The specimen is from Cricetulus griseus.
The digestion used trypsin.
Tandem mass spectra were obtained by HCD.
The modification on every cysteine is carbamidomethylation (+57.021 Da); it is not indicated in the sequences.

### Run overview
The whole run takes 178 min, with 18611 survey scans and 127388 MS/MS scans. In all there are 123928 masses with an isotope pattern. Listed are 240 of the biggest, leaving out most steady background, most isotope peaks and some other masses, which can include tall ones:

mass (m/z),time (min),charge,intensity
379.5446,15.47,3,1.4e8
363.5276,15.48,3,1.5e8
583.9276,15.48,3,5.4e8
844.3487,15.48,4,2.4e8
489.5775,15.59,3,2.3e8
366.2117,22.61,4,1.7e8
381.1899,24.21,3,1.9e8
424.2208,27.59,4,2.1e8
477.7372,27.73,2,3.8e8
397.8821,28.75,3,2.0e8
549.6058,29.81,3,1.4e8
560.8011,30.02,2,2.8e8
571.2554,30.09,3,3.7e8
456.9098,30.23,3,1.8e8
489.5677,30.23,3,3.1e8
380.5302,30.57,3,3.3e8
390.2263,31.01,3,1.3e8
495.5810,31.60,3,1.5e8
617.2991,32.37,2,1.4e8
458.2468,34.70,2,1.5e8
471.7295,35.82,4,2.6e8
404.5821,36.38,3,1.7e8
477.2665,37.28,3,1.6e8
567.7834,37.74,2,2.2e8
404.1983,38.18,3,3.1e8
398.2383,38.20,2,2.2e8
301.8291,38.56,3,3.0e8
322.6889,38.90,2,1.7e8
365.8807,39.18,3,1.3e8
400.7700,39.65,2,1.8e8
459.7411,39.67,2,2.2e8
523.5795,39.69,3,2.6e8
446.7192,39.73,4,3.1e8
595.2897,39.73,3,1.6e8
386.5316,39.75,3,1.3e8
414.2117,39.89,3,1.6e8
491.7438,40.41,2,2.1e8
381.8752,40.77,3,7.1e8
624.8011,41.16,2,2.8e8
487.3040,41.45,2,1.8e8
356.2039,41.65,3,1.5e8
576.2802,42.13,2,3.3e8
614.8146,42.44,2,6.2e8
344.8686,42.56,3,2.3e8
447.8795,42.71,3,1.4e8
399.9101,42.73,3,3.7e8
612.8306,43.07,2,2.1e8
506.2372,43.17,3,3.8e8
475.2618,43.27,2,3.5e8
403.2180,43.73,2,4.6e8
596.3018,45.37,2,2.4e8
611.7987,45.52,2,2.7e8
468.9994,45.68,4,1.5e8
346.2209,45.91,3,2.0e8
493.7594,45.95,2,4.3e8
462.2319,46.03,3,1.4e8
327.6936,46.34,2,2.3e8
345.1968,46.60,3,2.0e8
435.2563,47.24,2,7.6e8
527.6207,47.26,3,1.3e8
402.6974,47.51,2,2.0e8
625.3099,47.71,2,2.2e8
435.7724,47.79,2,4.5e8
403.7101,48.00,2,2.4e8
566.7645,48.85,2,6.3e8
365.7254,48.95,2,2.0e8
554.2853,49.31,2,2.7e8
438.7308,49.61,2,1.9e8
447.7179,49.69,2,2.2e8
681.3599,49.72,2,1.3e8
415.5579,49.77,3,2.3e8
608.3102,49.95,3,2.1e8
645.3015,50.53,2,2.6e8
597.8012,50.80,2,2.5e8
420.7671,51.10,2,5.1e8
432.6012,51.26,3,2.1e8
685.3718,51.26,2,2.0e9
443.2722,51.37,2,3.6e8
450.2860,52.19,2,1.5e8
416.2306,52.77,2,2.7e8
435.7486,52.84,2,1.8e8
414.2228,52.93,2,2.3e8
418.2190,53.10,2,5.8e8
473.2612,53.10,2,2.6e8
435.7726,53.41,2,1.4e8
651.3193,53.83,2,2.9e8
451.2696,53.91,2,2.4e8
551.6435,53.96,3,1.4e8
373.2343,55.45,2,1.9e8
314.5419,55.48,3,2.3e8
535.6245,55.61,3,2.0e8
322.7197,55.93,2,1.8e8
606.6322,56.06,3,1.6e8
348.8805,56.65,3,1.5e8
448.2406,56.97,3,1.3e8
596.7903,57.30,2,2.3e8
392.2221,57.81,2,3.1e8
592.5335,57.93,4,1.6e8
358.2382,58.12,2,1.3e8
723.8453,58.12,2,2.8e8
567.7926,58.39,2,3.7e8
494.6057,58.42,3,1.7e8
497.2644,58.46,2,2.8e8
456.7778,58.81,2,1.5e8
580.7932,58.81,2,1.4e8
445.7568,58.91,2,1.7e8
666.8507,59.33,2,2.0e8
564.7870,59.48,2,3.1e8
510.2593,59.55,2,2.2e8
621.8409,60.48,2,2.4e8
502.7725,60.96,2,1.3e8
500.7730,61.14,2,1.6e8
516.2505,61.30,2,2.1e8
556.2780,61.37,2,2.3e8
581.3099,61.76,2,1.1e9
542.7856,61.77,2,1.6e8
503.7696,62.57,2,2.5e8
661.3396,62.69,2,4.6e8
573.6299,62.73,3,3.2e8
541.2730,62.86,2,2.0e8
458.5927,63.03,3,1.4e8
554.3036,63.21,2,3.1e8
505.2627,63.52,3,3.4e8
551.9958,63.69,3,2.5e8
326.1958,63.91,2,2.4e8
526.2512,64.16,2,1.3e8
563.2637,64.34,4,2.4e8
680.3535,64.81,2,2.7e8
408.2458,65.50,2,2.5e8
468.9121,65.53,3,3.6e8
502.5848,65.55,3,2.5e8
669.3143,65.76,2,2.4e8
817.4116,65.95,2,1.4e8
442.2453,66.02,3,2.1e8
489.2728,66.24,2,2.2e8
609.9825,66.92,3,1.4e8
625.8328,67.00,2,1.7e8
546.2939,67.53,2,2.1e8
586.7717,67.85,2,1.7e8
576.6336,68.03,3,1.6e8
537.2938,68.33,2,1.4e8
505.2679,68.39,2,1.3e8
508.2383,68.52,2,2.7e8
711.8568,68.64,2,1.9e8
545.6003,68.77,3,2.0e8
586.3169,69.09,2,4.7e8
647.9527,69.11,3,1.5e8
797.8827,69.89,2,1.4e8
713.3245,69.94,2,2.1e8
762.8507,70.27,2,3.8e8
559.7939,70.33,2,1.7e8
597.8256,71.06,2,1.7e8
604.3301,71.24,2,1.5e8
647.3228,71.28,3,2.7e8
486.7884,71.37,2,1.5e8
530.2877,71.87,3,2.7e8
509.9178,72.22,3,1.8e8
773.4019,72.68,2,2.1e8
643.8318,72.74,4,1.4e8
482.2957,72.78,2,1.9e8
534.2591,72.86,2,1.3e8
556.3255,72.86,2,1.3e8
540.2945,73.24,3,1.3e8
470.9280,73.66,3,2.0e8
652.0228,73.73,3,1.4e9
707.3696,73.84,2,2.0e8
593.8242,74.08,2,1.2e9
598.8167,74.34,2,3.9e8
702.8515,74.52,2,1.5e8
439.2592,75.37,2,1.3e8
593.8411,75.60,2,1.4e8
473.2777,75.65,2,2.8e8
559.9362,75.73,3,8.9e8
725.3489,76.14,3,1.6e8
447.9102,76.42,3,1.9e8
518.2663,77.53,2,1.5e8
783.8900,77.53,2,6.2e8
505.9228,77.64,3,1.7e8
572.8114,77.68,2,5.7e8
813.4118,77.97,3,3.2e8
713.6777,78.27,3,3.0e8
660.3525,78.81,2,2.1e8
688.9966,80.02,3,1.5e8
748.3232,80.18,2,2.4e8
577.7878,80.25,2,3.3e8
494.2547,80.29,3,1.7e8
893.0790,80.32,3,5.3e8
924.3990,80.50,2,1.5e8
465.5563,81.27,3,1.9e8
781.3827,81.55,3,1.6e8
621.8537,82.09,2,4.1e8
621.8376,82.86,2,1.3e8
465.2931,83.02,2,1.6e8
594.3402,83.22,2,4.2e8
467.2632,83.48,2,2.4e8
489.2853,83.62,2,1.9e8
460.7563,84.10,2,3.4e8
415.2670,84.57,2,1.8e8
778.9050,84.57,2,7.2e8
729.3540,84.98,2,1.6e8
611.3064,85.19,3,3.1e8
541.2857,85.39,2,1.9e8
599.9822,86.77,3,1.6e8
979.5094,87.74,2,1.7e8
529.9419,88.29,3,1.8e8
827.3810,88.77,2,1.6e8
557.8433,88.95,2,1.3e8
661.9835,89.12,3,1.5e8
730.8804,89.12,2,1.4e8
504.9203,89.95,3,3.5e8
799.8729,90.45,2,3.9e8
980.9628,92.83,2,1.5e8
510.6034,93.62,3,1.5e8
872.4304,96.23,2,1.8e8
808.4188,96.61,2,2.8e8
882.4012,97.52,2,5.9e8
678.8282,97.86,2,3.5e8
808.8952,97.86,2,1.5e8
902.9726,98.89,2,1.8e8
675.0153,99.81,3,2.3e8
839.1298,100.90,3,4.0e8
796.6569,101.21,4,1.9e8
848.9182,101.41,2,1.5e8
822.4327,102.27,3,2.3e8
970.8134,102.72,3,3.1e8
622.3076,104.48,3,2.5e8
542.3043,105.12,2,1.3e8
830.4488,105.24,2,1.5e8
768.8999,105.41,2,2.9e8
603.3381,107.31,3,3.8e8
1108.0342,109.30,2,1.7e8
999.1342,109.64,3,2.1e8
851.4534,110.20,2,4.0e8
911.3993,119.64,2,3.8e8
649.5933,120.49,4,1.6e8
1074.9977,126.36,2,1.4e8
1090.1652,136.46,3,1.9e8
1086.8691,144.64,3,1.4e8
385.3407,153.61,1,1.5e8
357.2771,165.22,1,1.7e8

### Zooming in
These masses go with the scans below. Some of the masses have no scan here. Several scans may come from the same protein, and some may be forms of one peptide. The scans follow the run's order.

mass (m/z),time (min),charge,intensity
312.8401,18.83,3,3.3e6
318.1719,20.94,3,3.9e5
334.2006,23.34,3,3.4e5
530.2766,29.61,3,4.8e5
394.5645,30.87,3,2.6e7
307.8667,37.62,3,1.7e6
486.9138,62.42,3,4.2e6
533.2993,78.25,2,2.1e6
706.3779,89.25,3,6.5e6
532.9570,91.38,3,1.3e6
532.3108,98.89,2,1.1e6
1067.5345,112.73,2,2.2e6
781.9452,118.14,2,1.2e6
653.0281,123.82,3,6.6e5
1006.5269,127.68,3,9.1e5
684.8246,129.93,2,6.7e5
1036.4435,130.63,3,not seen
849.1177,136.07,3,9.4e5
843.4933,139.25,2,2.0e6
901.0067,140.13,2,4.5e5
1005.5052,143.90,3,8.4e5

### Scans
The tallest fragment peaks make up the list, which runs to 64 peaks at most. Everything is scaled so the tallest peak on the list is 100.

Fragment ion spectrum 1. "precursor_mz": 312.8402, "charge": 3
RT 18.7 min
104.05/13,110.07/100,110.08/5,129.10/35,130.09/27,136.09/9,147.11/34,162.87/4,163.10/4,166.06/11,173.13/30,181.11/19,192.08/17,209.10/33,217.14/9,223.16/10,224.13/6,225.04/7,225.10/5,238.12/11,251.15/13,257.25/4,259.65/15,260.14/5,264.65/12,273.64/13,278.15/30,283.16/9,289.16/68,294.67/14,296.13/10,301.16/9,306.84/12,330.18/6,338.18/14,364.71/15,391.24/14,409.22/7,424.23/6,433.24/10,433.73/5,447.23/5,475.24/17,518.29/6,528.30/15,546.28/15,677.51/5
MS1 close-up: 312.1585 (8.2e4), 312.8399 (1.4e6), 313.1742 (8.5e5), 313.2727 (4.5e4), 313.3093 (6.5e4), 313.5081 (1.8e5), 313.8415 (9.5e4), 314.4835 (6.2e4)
Fragment matches:
y1 +K	147.11
y2 +M	278.15
y3 +I	391.24
y4 +H	528.30
y4++	264.65
y6++ +SI	364.71
y7++ +H	433.24
y7+++	289.16
b2 +AH	209.10
b3 +S	296.13
b4 +I	409.22
b5 +H	546.28
b5++	273.64
b6++ +I	330.18
y1-H2O	129.10
y1-NH3	130.09
y2-H2O	260.14
y7-H2O++	424.23
a2	181.11
parent-H2O+++	306.84
int(IH-CO)	223.16
int(HS)	225.10
int(IH)	251.15
int(HSI)	338.18
int(HSIH)	475.24
imm. M	104.05
imm. H	110.07
Leading candidate: AHSIHIMK, 99%
Source protein: 60S ribosomal protein L18a (H671_1g2638, A0A061IJV0)

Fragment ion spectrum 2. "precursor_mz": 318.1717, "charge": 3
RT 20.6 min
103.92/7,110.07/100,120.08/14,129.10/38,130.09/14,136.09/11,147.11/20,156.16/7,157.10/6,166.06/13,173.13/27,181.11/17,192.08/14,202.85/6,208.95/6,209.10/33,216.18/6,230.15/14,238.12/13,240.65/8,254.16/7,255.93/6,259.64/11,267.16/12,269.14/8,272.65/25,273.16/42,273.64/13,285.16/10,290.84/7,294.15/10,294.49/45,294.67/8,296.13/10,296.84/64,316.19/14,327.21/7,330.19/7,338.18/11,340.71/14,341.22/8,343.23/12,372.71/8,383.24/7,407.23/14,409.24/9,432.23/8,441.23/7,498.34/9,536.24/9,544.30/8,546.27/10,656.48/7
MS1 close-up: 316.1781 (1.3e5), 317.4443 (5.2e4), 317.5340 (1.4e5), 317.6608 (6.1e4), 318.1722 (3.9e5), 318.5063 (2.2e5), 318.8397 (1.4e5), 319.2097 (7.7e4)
Relative to scan 1, this peptide measures about 15.99 Da heavier. The peaks in common include that scan's b2, b3, b5, b5++, b6++ and y1. Moved by the same mass, divided by the ion's charge: that scan's y2 to 294.15, y3 to 407.23, y4 to 544.30, y4++ to 272.65, y6++ to 372.71.
Fragment matches:
y1 +K	147.11
y2 +M[Oxidation]	294.15
y3 +I	407.23
y4 +H	544.30
y4++	272.65
y6++ +SI	372.71
y7++ +H	441.23
y7+++	294.49
b2 +AH	209.10
b3 +S	296.13
b5 +IH	546.27
b5++	273.64
b6++ +I	330.19
y1-H2O	129.10
y1-NH3	130.09
y2-CH4SO	230.15
y3-CH4SO	343.23
y4-CH4SO++	240.65
y6-CH4SO++	340.71
y7-CH4SO++	409.24
y7-H2O++	432.23
a2	181.11
parent-CH4SO+++	296.84
imm. H	110.07
Leading candidate: AHSIHIM[Oxidation]K, 99%
Source protein: 60S ribosomal protein L18a (H671_1g2638, A0A061IJV0)

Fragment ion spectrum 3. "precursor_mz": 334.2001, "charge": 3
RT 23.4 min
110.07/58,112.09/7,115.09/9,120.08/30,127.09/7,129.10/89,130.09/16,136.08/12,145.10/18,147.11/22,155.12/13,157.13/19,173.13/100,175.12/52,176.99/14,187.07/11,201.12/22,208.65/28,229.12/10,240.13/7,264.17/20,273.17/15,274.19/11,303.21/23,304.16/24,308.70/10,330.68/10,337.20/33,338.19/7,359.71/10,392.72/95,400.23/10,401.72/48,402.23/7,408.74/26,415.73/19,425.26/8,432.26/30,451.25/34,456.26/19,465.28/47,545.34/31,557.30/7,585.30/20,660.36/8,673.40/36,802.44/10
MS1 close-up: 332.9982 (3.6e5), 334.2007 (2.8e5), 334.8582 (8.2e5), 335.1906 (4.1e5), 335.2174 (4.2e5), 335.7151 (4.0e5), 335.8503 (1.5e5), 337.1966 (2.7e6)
Fragment matches:
y1 +R	175.12
y2 +K	303.21
y3++ +L	208.65
y4 +E	545.34
y4++	273.17
y5 +D	660.36
y6++ +R	408.74
y7++ +L	465.28
b4	456.26
b5 +E	585.30
y4-H2O++	264.17
y6-NH3++	400.23
a2	157.13
a5	557.30
imm. R-NH3	112.09
Leading candidate: ALRDELKR, 99%
Source protein: Centromere-associated protein E (Cenpe, A0A9J7FAF1)

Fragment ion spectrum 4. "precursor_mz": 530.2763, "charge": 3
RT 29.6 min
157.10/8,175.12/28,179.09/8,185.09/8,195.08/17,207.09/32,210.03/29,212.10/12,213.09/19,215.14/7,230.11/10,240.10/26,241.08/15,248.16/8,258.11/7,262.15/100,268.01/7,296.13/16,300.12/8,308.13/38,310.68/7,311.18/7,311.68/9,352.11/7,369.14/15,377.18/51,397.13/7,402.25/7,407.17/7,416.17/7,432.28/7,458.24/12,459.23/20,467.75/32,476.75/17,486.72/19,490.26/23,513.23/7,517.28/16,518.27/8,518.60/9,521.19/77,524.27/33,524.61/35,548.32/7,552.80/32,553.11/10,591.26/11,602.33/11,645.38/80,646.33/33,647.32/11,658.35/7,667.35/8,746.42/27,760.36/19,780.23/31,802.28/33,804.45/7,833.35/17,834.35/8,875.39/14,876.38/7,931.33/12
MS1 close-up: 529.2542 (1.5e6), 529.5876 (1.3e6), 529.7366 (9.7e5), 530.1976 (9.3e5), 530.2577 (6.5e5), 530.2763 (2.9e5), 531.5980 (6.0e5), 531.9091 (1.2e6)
Fragment matches:
y2 +TK	248.16
y4 +IA	432.28
y7 +EKD	804.45
y9++ +TQ	517.28
y10++ +A	552.80
y11++ +V	602.33
y8-NH3++	458.24
y12-NH3++	658.35
b2-NH3	240.10
b3-NH3	369.14
parent-H2O+++	524.27
parent-NH3+++	524.61
Leading candidate: QQEVATQEKDIATK, 90%
Source protein: Centromere-associated protein E (Cenpe, A0A9J7FAF1)

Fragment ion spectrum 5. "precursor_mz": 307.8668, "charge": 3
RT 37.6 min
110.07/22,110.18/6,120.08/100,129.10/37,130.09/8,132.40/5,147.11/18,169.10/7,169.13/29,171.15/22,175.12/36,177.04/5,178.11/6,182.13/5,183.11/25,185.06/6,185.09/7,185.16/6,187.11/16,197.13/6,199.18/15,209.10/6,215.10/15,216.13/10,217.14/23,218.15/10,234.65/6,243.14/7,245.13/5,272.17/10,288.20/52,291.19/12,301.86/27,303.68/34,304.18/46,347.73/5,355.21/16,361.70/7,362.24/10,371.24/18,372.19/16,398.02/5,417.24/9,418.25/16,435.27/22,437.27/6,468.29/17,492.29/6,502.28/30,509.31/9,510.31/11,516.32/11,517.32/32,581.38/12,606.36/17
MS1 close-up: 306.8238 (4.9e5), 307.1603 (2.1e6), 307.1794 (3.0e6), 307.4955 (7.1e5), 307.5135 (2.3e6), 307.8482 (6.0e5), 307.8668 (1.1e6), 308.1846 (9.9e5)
Fragment matches:
y1 +K	147.11
y2 +A	218.15
y3 +H	355.21
y3++	178.11
y4 +L	468.29
y4++	234.65
y5 +L	581.38
y5++	291.19
y6++ +I	347.73
y1-H2O	129.10
y1-NH3	130.09
b4-NH3	437.27
parent-H2O+++	301.86
imm. H	110.07
Leading candidate: QVILLHAK, 99%
Source protein: Dephospho-CoA kinase domain-containing protein (Dcakd, G3HLM0)

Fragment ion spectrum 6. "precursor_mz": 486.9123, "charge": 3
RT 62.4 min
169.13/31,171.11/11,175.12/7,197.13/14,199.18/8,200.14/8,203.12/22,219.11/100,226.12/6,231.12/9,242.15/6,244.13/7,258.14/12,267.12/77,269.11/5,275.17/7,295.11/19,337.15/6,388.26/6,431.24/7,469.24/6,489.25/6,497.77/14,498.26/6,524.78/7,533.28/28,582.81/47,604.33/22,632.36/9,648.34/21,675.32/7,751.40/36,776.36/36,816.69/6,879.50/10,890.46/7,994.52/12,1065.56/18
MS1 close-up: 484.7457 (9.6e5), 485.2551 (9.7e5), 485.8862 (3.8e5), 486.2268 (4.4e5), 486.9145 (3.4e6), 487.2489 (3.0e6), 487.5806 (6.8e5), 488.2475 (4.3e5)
Fragment matches:
y2 +QK	275.17
y3 +L	388.26
y5 +SE	604.33
y6 +F	751.40
y7 +K	879.50
y8 +D	994.52
y8++	497.77
y9 +A	1065.56
y9++	533.28
y10++ +V	582.81
y11++ +M	648.34
b2 +YM	295.11
y2-NH3	258.14
y7-H2O++	431.24
y8-NH3++	489.25
y9-NH3++	524.78
a2	267.12
int(VA)	171.11
int(MV-CO)	203.12
int(MV)	231.12
int(DK)	244.13
Leading candidate: YMVADKFSELQK, 99%
Source protein: Protein phosphatase 2, regulatory subunit A, beta (Ppp2r1b, G3H2G5)

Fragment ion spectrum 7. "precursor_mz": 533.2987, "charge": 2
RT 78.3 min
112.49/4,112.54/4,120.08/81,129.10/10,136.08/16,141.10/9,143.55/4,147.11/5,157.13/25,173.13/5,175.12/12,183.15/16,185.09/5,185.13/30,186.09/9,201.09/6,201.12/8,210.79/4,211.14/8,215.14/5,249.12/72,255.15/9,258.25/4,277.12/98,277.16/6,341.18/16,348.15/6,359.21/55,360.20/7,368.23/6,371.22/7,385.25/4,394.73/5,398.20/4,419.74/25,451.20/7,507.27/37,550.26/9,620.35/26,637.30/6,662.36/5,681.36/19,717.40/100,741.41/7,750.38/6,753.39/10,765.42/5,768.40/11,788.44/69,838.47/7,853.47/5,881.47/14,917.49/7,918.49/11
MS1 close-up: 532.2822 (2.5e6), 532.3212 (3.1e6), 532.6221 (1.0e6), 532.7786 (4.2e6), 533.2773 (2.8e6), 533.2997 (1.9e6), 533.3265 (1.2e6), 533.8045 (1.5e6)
Fragment matches: no ion series assigned
Leading candidate: no peptide assigned

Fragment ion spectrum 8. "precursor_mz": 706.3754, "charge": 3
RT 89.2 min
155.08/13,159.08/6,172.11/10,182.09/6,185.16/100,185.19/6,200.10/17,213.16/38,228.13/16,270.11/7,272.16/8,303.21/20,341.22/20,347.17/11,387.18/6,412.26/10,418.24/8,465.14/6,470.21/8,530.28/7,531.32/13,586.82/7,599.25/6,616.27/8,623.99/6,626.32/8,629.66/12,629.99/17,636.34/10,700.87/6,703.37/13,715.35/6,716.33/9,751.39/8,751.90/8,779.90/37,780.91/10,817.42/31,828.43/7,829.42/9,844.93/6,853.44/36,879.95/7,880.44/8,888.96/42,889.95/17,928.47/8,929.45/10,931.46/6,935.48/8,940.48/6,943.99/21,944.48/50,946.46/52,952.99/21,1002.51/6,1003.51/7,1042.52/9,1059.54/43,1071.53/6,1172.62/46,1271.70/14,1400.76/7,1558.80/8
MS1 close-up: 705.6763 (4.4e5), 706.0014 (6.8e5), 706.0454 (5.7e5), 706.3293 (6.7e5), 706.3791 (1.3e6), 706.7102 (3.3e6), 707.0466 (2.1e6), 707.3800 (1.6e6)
Fragment matches:
y2 +RK	303.21
y3 +D	418.24
y4 +I	531.32
y6 +GD	703.37
y7 +N	817.42
y8 +E	946.46
y9 +L	1059.54
y9++	530.28
y10 +L	1172.62
y10++	586.82
y11 +V	1271.70
y11++	636.34
y12++ +E	700.87
y13++ +T	751.39
y14 +G	1558.80
y14++	779.90
y15++ +F	853.44
y16++ +A	888.96
y17++ +Q	952.99
y18++ +V	1002.51
b2 +IV	213.16
b3 +Q	341.22
b4 +A	412.26
y9-NH3	1042.52
y15-NH3++	844.93
y16-H2O++	879.95
y16-NH3++	880.44
y17-H2O++	943.99
y17-NH3++	944.48
b8-H2O	828.43
b9-NH3	928.47
a2	185.16
int(GT)	159.08
int(QA-CO)	172.11
int(QA)	200.10
int(VQ)	228.13
int(QAF)	347.17
Leading candidate: IVQAFGTEVLLENGDIDRK, 99%
Source protein: Dephospho-CoA kinase domain-containing protein (Dcakd, G3HLM0)

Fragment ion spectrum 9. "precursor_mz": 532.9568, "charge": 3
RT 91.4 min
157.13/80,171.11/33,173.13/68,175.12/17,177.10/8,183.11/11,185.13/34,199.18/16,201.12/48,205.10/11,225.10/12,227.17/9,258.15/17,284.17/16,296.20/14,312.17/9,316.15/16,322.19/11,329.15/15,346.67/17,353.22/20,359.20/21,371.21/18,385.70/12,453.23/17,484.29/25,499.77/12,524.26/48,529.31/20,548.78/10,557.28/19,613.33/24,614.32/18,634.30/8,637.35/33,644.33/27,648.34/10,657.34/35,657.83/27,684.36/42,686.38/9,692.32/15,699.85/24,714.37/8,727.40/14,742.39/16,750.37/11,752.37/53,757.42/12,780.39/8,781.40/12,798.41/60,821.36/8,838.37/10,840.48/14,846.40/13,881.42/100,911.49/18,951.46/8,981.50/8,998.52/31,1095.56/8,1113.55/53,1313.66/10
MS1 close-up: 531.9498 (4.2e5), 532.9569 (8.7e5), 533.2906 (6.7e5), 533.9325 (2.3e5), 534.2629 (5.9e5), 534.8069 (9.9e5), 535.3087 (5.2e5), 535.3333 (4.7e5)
Fragment matches:
y2 +HK	284.17
y3 +S	371.21
y4 +L	484.29
y5 +E	613.33
y6 +A	684.36
y7 +N	798.41
y8 +L	911.49
y9 +S	998.52
y9++	499.77
y10 +D	1113.55
y10++	557.28
y12 +SL	1313.66
y12++	657.34
y14++ +GL	742.39
b2 +LG	171.11
b7	686.38
y3-H2O++	177.10
y7-H2O	780.39
y9-NH3	981.50
y12-H2O++	648.34
b4-H2O	353.22
b11-H2O	1095.56
int(GLS)	258.15
int(SLD)	316.15
Leading candidate: LGLSLDSLNAELSHK, 99%
Source protein: Centromere-associated protein E (Cenpe, A0A9J7FAF1)

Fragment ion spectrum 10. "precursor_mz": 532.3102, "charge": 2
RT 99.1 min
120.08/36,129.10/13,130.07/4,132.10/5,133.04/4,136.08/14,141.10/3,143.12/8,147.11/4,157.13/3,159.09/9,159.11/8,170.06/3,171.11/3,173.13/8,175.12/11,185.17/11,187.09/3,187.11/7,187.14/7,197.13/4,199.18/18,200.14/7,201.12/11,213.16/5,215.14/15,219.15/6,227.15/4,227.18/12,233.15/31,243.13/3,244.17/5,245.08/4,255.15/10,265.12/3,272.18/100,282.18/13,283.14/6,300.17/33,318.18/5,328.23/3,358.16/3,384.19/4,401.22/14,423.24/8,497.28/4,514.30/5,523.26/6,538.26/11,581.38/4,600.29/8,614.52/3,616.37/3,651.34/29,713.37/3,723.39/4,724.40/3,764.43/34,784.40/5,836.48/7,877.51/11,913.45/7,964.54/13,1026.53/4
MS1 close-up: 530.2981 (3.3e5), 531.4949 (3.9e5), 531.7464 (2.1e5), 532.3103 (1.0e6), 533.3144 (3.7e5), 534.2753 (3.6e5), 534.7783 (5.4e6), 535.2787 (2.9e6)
Fragment matches:
y1 +R	175.12
y3 +FT	423.24
y4 +D	538.26
y5 +L	651.34
y6 +L	764.43
y7 +I	877.51
y8 +S	964.54
b2 +VS	187.11
b3-H2O	282.18
a2	159.11
imm. F	120.08
Leading candidate: VSILLDFTR, 99%
Source protein: CDP-diacylglycerol--glycerol-3-phosphate 3-phosphatidyltransferase, mitochondrial (PGS1, Q9Z2Z7)

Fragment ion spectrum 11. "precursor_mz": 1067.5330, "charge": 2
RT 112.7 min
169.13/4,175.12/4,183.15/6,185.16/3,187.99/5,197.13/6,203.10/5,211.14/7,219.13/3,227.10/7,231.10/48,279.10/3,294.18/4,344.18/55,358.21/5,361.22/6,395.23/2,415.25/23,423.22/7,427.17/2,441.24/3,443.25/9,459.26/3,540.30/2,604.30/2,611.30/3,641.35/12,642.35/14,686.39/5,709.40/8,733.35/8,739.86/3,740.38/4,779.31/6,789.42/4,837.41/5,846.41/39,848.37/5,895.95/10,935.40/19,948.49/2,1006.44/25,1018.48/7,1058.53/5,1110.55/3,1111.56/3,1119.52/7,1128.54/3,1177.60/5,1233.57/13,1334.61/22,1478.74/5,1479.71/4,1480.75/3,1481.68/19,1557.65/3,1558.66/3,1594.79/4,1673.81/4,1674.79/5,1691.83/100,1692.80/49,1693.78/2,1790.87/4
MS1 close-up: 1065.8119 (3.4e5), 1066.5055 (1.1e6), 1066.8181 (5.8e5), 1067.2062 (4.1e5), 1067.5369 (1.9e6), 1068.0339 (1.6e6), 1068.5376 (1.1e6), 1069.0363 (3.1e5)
Fragment matches:
y1 +R	175.12
y3 +SV	361.22
y5 +QD	604.30
y6 +E	733.35
y7 +D	848.37
y8 +S	935.40
y9 +A	1006.44
y10 +L	1119.52
y11 +N	1233.57
y12 +T	1334.61
y13 +F	1481.68
y15 +PL	1691.83
y15++	846.41
y16 +V	1790.87
y16++	895.95
b2 +TE	231.10
b3 +I	344.18
b4 +V	443.25
b5 +P	540.30
y15-H2O	1673.81
y15-NH3	1674.79
y15-H2O++	837.41
a2	203.10
a4	415.25
parent-H2O++	1058.53
int(VP-CO)	169.13
int(PL-CO)	183.15
int(VP)	197.13
int(PL)	211.14
int(PLF)	358.21
int(PLFT)	459.26
int(PLFTNL)	686.39
Leading candidate: TEIVPLFTNLASDEQDSVR, 99%
Source protein: Protein phosphatase 2, regulatory subunit A, beta (Ppp2r1b, G3H2G5)

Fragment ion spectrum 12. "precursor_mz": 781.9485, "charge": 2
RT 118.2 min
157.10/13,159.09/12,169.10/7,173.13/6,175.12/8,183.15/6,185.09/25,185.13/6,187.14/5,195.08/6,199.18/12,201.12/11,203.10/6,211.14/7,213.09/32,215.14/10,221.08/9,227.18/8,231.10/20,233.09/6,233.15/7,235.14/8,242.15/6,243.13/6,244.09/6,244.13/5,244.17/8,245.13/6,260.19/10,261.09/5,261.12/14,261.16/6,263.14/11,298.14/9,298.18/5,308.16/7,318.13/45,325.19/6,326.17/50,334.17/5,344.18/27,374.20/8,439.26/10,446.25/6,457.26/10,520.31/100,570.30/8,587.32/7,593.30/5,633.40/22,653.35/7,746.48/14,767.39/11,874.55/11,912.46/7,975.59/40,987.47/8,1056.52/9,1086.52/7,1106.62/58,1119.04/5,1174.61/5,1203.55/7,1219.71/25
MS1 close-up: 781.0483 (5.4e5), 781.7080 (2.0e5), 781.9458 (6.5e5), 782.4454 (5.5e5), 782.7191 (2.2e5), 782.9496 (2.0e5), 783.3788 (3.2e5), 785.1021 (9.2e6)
Fragment matches:
y2 +IK	260.19
y4 +PY	520.31
y5 +L	633.40
y6 +I	746.48
y7 +Q	874.55
y8 +T	975.59
y9 +M	1106.62
y10 +I	1219.71
b2 +ET	231.10
b3 +I	344.18
b4 +I	457.26
b2-H2O	213.09
b3-H2O	326.17
b4-H2O	439.26
b5-H2O	570.30
a2	203.10
int(LP-CO)	183.15
int(TI-CO)	187.14
int(II-CO)	199.18
int(LP)	211.14
int(TI)	215.14
int(II)	227.18
int(MT)	233.09
int(QI)	242.15
int(IM)	245.13
int(PY)	261.12
int(LPY)	374.20
Leading candidate: ETIIMTQILPYIK, 99%
Source protein: Protein phosphatase 2, regulatory subunit A, beta (Ppp2r1b, G3H2G5)

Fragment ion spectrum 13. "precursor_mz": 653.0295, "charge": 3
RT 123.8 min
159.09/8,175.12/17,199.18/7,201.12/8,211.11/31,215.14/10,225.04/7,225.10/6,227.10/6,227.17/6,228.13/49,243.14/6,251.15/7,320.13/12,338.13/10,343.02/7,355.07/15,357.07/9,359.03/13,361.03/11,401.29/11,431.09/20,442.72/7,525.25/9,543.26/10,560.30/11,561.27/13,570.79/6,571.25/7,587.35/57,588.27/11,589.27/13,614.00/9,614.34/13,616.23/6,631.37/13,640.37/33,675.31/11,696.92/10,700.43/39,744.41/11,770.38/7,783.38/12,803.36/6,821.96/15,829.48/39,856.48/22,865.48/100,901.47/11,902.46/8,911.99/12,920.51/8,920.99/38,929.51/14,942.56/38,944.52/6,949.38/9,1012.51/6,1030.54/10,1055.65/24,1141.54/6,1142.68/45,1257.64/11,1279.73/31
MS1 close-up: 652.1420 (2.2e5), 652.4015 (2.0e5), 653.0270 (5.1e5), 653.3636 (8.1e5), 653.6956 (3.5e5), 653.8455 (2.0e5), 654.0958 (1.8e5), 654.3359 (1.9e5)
Fragment matches:
y1 +R	175.12
y3 +LL	401.29
y5 +GE	587.35
y6 +I	700.43
y7 +E	829.48
y8 +L	942.56
y9 +L	1055.65
y10 +S	1142.68
y11 +H	1279.73
y11++	640.37
y12++ +L	696.92
y14++ +SY	821.96
y15++ +S	865.48
y16++ +Q	929.51
b2 +VQ	228.13
b11	1257.64
y11-H2O++	631.37
y15-H2O++	856.48
y16-H2O++	920.51
y16-NH3++	920.99
b2-NH3	211.11
b8-H2O++	442.72
b14-NH3++	770.38
int(SL)	201.12
int(HS)	225.10
int(LH)	251.15
int(SSY-H2O)	320.13
int(SSY)	338.13
Leading candidate: VQSSYLHSLLEIGELLR, 99%
Source protein: N-alpha-acetyltransferase 25, NatB auxiliary subunit (Naa25, G3H283)

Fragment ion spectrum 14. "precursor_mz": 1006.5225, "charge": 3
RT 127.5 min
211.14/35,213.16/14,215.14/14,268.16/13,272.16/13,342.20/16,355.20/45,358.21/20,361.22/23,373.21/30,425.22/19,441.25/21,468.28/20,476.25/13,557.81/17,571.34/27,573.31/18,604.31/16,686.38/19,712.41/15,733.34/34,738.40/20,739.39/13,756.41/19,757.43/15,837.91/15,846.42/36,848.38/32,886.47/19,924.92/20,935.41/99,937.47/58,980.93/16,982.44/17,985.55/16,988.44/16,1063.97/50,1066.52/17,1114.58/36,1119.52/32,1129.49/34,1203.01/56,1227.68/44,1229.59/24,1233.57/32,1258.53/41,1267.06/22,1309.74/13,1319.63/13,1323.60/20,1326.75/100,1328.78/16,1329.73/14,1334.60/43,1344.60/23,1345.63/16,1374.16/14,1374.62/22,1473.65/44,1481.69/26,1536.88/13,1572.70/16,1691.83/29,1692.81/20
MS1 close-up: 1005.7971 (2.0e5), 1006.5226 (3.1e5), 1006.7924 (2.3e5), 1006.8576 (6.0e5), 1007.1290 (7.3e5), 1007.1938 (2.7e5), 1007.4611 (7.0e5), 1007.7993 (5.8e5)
Compared with scan 11, the neutral mass is about 883.49 Da heavier. The peaks in common include scan 11's y7, y8, y10, y11, y12, y13, y15 and y15++. Moved by the same mass: that scan's b2 to 1114.58 (b10 here), b3 to 1227.68 (b11 here), b4 to 1326.75 (b12 here).
Fragment matches:
y3 +SVR	361.22
y4 +D	476.25
y5 +Q	604.31
y6 +E	733.34
y7 +D	848.38
y8 +S	935.41
y10 +LA	1119.52
y11 +N	1233.57
y12 +T	1334.60
y13 +F	1481.69
y15 +PL	1691.83
y15++	846.42
b2 +VL	213.16
b3 +E	342.20
b7	756.41
b9 +KT	985.55
b10 +E	1114.58
b10++	557.81
b11 +I	1227.68
b12 +V	1326.75
b13++ +P	712.41
b14 +L	1536.88
y9-H2O	988.44
y15-NH3++	837.91
b7-H2O	738.40
b12-NH3	1309.74
int(PL)	211.14
int(LAS)	272.16
int(PLF)	358.21
int(PLFTN)	573.31
int(PLFTNL)	686.38
Leading candidate: VLELDSVKTEIVPLFTNLASDEQDSVR, 99%
Source protein: Protein phosphatase 2, regulatory subunit A, beta (Ppp2r1b, G3H2G5)

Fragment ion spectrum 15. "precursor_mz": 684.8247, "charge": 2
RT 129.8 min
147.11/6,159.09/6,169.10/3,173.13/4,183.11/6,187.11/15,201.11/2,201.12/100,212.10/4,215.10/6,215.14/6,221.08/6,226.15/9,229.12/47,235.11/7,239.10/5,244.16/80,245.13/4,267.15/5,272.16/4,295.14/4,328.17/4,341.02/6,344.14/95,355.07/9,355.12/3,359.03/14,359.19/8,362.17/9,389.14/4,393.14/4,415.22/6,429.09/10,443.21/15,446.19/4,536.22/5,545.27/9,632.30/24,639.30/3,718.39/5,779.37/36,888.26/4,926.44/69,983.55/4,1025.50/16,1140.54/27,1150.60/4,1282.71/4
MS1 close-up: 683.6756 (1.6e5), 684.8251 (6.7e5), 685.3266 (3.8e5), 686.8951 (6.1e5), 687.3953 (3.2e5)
Fragment matches:
y1 +K	147.11
y2 +P	244.16
y3 +D	359.19
y4 +W	545.27
y5 +S	632.30
y6 +F	779.37
y7 +F	926.44
y8 +V	1025.50
y9 +D	1140.54
b2 +DL	229.12
b3 +D	344.14
b4 +V	443.21
y2-H2O	226.15
a2	201.12
int(DV-CO)	187.11
int(DV)	215.10
int(FS)	235.11
int(FF-CO)	267.15
int(FF)	295.14
int(DVF)	362.17
int(SWD)	389.14
int(FSWD)	536.22
imm. W	159.09
Leading candidate: DLDVFFSWDPK, 99%
Source protein: N-alpha-acetyltransferase 25, NatB auxiliary subunit (Naa25, G3H283)

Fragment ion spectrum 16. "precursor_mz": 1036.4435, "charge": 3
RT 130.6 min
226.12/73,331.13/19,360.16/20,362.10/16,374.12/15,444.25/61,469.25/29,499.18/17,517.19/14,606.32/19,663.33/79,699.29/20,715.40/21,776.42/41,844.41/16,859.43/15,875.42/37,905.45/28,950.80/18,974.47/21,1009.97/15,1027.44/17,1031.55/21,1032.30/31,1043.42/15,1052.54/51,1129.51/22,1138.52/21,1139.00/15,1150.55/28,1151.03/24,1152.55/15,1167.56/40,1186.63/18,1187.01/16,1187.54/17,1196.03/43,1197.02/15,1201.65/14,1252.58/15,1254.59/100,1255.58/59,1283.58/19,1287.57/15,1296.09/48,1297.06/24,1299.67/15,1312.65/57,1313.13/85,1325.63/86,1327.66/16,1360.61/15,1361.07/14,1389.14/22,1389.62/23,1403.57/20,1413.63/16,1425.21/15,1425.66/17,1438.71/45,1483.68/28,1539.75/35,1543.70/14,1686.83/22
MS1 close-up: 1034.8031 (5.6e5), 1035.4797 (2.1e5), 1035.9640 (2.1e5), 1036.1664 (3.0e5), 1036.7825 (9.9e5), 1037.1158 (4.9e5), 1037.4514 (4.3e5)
Fragment matches: no ion series assigned
Leading candidate: unidentified

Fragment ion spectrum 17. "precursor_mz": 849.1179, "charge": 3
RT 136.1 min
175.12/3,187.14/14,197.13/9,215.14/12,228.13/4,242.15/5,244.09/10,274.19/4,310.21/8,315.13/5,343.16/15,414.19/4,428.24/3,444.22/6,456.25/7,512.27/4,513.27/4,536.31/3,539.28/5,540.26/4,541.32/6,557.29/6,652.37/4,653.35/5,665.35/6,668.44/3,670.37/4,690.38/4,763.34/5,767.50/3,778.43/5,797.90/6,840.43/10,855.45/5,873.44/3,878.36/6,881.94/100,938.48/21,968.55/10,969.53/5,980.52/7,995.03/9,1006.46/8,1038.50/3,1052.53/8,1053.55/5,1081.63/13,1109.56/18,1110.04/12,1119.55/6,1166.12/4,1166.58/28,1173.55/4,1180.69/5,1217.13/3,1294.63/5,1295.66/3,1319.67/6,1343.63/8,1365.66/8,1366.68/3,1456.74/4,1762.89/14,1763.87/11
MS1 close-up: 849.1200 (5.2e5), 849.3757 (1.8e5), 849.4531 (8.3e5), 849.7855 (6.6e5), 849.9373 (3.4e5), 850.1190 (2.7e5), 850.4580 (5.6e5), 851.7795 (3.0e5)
Fragment matches:
y1 +R	175.12
y2 +V	274.19
y6	763.34
y7 +D	878.36
y8 +K	1006.46
y9 +L	1119.55
y11 +SL	1319.67
y13++ +FQ	797.90
y15 +PA	1762.89
y15++	881.94
y16++ +I	938.48
y17++ +L	995.03
y18++ +D	1052.53
y19++ +N	1109.56
y20++ +L	1166.12
b2 +IT	215.14
b5 +LND	557.29
b6 +L	670.37
y15-NH3++	873.44
b2-H2O	197.13
b3-H2O	310.21
b5-H2O	539.28
b5-NH3	540.26
b6-H2O	652.37
b6-NH3	653.35
a2	187.14
int(LN)	228.13
int(LND)	343.16
int(LNDL)	456.25
Leading candidate: ITLNDLIPAFQSLLKDCEAEVR, 99%
Source protein: Protein phosphatase 2, regulatory subunit A, beta (Ppp2r1b, G3H2G5)

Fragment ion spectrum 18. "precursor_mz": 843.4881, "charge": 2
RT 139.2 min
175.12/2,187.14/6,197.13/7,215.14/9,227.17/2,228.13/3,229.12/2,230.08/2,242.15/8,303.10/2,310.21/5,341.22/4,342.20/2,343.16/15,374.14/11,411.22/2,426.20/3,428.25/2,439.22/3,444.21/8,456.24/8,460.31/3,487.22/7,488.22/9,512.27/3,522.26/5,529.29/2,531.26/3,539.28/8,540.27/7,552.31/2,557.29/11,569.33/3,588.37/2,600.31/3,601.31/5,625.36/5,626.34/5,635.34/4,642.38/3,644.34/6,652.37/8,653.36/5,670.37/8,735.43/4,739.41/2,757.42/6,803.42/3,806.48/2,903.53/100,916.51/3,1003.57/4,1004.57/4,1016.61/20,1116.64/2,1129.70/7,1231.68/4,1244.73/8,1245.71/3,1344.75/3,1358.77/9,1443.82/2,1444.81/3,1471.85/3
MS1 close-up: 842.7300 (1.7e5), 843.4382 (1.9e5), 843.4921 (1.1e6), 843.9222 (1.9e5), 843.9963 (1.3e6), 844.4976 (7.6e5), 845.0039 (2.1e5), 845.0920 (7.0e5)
Compared with scan 17, this peptide measures about 859.37 Da lighter. Shared peaks include scan 17's b2, b5 and b6. Moved by the same mass: scan 17's y11 to 460.31 (y4 here), y15 to 903.53 (y8 here).
Fragment matches:
y4	460.31
y5 +Q	588.37
y6 +F	735.43
y7 +A	806.48
y8 +P	903.53
y9 +I	1016.61
y10 +L	1129.70
y11 +D	1244.73
y12 +N	1358.77
y13 +L	1471.85
b2 +IT	215.14
b5 +LND	557.29
b6 +L	670.37
b2-H2O	197.13
b3-H2O	310.21
b5-H2O	539.28
b5-NH3	540.27
b6-H2O	652.37
b6-NH3	653.36
a2	187.14
a5	529.29
a6	642.38
int(LI)	227.17
int(LN)	228.13
int(DL)	229.12
int(ND)	230.08
int(DLI)	342.20
int(LND)	343.16
int(LNDL)	456.24
int(PAFQS)	531.26
int(PAFQSL)	644.34
Leading candidate: ITLNDLIPAFQSLLK, 90%
Source protein: Protein phosphatase 2, regulatory subunit A, beta (Ppp2r1b, G3H2G5)
Looks chimeric with: IQVIDISMILAEAIR, 2+, precursor 842.99. Ions: y1 175.12, b2 242.15, b3 341.22, b5 569.33, y10 1116.64, y12 1344.75, y13 1443.82

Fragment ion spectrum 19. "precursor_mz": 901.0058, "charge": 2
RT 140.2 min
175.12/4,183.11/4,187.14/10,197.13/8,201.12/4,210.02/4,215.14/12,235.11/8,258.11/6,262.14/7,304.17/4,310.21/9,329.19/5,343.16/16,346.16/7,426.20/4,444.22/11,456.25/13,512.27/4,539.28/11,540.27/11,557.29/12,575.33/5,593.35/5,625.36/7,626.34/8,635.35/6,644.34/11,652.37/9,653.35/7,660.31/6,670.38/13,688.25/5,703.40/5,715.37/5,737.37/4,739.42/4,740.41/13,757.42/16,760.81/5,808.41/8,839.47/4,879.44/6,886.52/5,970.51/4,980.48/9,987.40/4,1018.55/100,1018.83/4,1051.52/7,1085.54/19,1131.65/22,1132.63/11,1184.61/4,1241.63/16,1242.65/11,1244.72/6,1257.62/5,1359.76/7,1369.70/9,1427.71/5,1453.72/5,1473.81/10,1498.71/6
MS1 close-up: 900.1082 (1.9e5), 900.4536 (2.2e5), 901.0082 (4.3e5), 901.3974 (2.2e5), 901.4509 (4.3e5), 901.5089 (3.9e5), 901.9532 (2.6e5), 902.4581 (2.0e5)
Relative to scan 18, the neutral mass is about 115.04 Da heavier. The peaks in common include that scan's b2, b5 and b6. Moved by the same mass: that scan's y4 to 575.33 (y5 here), y5 to 703.40 (y6 here), y8 to 1018.55 (y9 here), y9 to 1131.65 (y10 here), y10 to 1244.72 (y11 here).
Fragment matches:
y2 +KD	262.14
y5 +SLL	575.33
y6 +Q	703.40
y9 +PAF	1018.55
y10 +I	1131.65
y11 +L	1244.72
y12 +D	1359.76
y13 +N	1473.81
b2 +IT	215.14
b5 +LND	557.29
b6 +L	670.38
b2-H2O	197.13
b3-H2O	310.21
b5-H2O	539.28
b5-NH3	540.27
b6-H2O	652.37
b6-NH3	653.35
a2	187.14
int(SL-H2O)	183.11
int(SL)	201.12
int(LND)	343.16
int(LNDL)	456.25
int(PAFQSL)	644.34
Leading candidate: ITLNDLIPAFQSLLKD, 99%
Source protein: Protein phosphatase 2, regulatory subunit A, beta (Ppp2r1b, G3H2G5)

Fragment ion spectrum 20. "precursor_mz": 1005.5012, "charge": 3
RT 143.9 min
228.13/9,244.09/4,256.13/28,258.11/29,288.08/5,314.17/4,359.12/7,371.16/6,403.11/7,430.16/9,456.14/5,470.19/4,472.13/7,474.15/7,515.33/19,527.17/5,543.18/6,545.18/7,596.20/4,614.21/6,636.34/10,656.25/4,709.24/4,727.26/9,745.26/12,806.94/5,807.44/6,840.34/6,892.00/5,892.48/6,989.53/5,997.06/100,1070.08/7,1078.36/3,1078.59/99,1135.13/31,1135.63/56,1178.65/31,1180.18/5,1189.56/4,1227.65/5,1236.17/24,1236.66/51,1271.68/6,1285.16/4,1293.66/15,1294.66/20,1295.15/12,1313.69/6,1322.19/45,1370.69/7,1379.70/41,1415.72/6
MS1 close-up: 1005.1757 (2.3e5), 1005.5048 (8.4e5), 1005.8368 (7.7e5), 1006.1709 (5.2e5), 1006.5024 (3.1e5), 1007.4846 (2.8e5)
Fragment matches:
y4	515.33
y10	1271.68
y10++	636.34
y13++ +LID	806.94
y15++ +AV	892.00
y17++ +PI	997.06
y18++ +Y	1078.59
y19++ +L	1135.13
y20++ +S	1178.65
y21++ +D	1236.17
y22++ +D	1293.66
y23++ +G	1322.19
y24++ +D	1379.70
y18-NH3++	1070.08
y21-NH3++	1227.65
y22-NH3++	1285.16
y23-NH3++	1313.69
y24-H2O++	1370.69
int(VQ)	228.13
int(NE)	244.09
int(DGD)	288.08
int(NED)	359.12
int(DGDD)	403.11
y13++ iso1	807.44
y19++ iso1	1135.63
Leading candidate: AAGGDGDDSLYPIAVLIDELRNEDVQLR, 90%
Source protein: Protein phosphatase 2, regulatory subunit A, beta (Ppp2r1b, G3H2G5)

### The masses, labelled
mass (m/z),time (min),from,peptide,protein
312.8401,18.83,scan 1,AHSIHIMK,60S ribosomal protein L18a (A0A061IJV0)
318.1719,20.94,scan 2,AHSIHIM[Oxidation]K,60S ribosomal protein L18a (A0A061IJV0)
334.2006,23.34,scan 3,ALRDELKR,Cenpe
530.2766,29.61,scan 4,QQEVATQEKDIATK,Cenpe
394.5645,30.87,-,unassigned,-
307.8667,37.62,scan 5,QVILLHAK,Dcakd
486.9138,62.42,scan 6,YMVADKFSELQK,Ppp2r1b
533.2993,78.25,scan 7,unassigned,-
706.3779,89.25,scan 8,IVQAFGTEVLLENGDIDRK,Dcakd
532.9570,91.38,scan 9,LGLSLDSLNAELSHK,Cenpe
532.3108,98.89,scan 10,VSILLDFTR,PGS1
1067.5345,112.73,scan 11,TEIVPLFTNLASDEQDSVR,Ppp2r1b
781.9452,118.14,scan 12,ETIIMTQILPYIK,Ppp2r1b
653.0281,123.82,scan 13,VQSSYLHSLLEIGELLR,Naa25
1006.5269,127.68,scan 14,VLELDSVKTEIVPLFTNLASDEQDSVR,Ppp2r1b
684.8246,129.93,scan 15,DLDVFFSWDPK,Naa25
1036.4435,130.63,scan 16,unassigned,-
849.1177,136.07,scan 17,ITLNDLIPAFQSLLKDCEAEVR,Ppp2r1b
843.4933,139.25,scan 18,ITLNDLIPAFQSLLK,Ppp2r1b
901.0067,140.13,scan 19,ITLNDLIPAFQSLLKD,Ppp2r1b
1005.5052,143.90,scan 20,AAGGDGDDSLYPIAVLIDELRNEDVQLR,Ppp2r1b

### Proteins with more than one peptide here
- Scans 3, 4 and 9: 3 peptides of Centromere-associated protein E (Cenpe, A0A9J7FAF1). These scans cover residues 862-876 and 1093-1114 of its 2571 residues.
- Scans 5 and 8: 2 peptides of Dephospho-CoA kinase domain-containing protein (Dcakd, G3HLM0). These scans cover residues 49-67 and 188-195 of its 231 residues.
- Scans 6, 11, 12, 14, 17, 18, 19 and 20: 8 peptides of Protein phosphatase 2, regulatory subunit A, beta (Ppp2r1b, G3H2G5). These scans cover residues 13-40, 207-233, 273-284, 290-311 and 331-343 of its 601 residues.
- Scans 13 and 15: 2 peptides of N-alpha-acetyltransferase 25, NatB auxiliary subunit (Naa25, G3H283). These scans cover residues 657-667 and 945-961 of its 972 residues.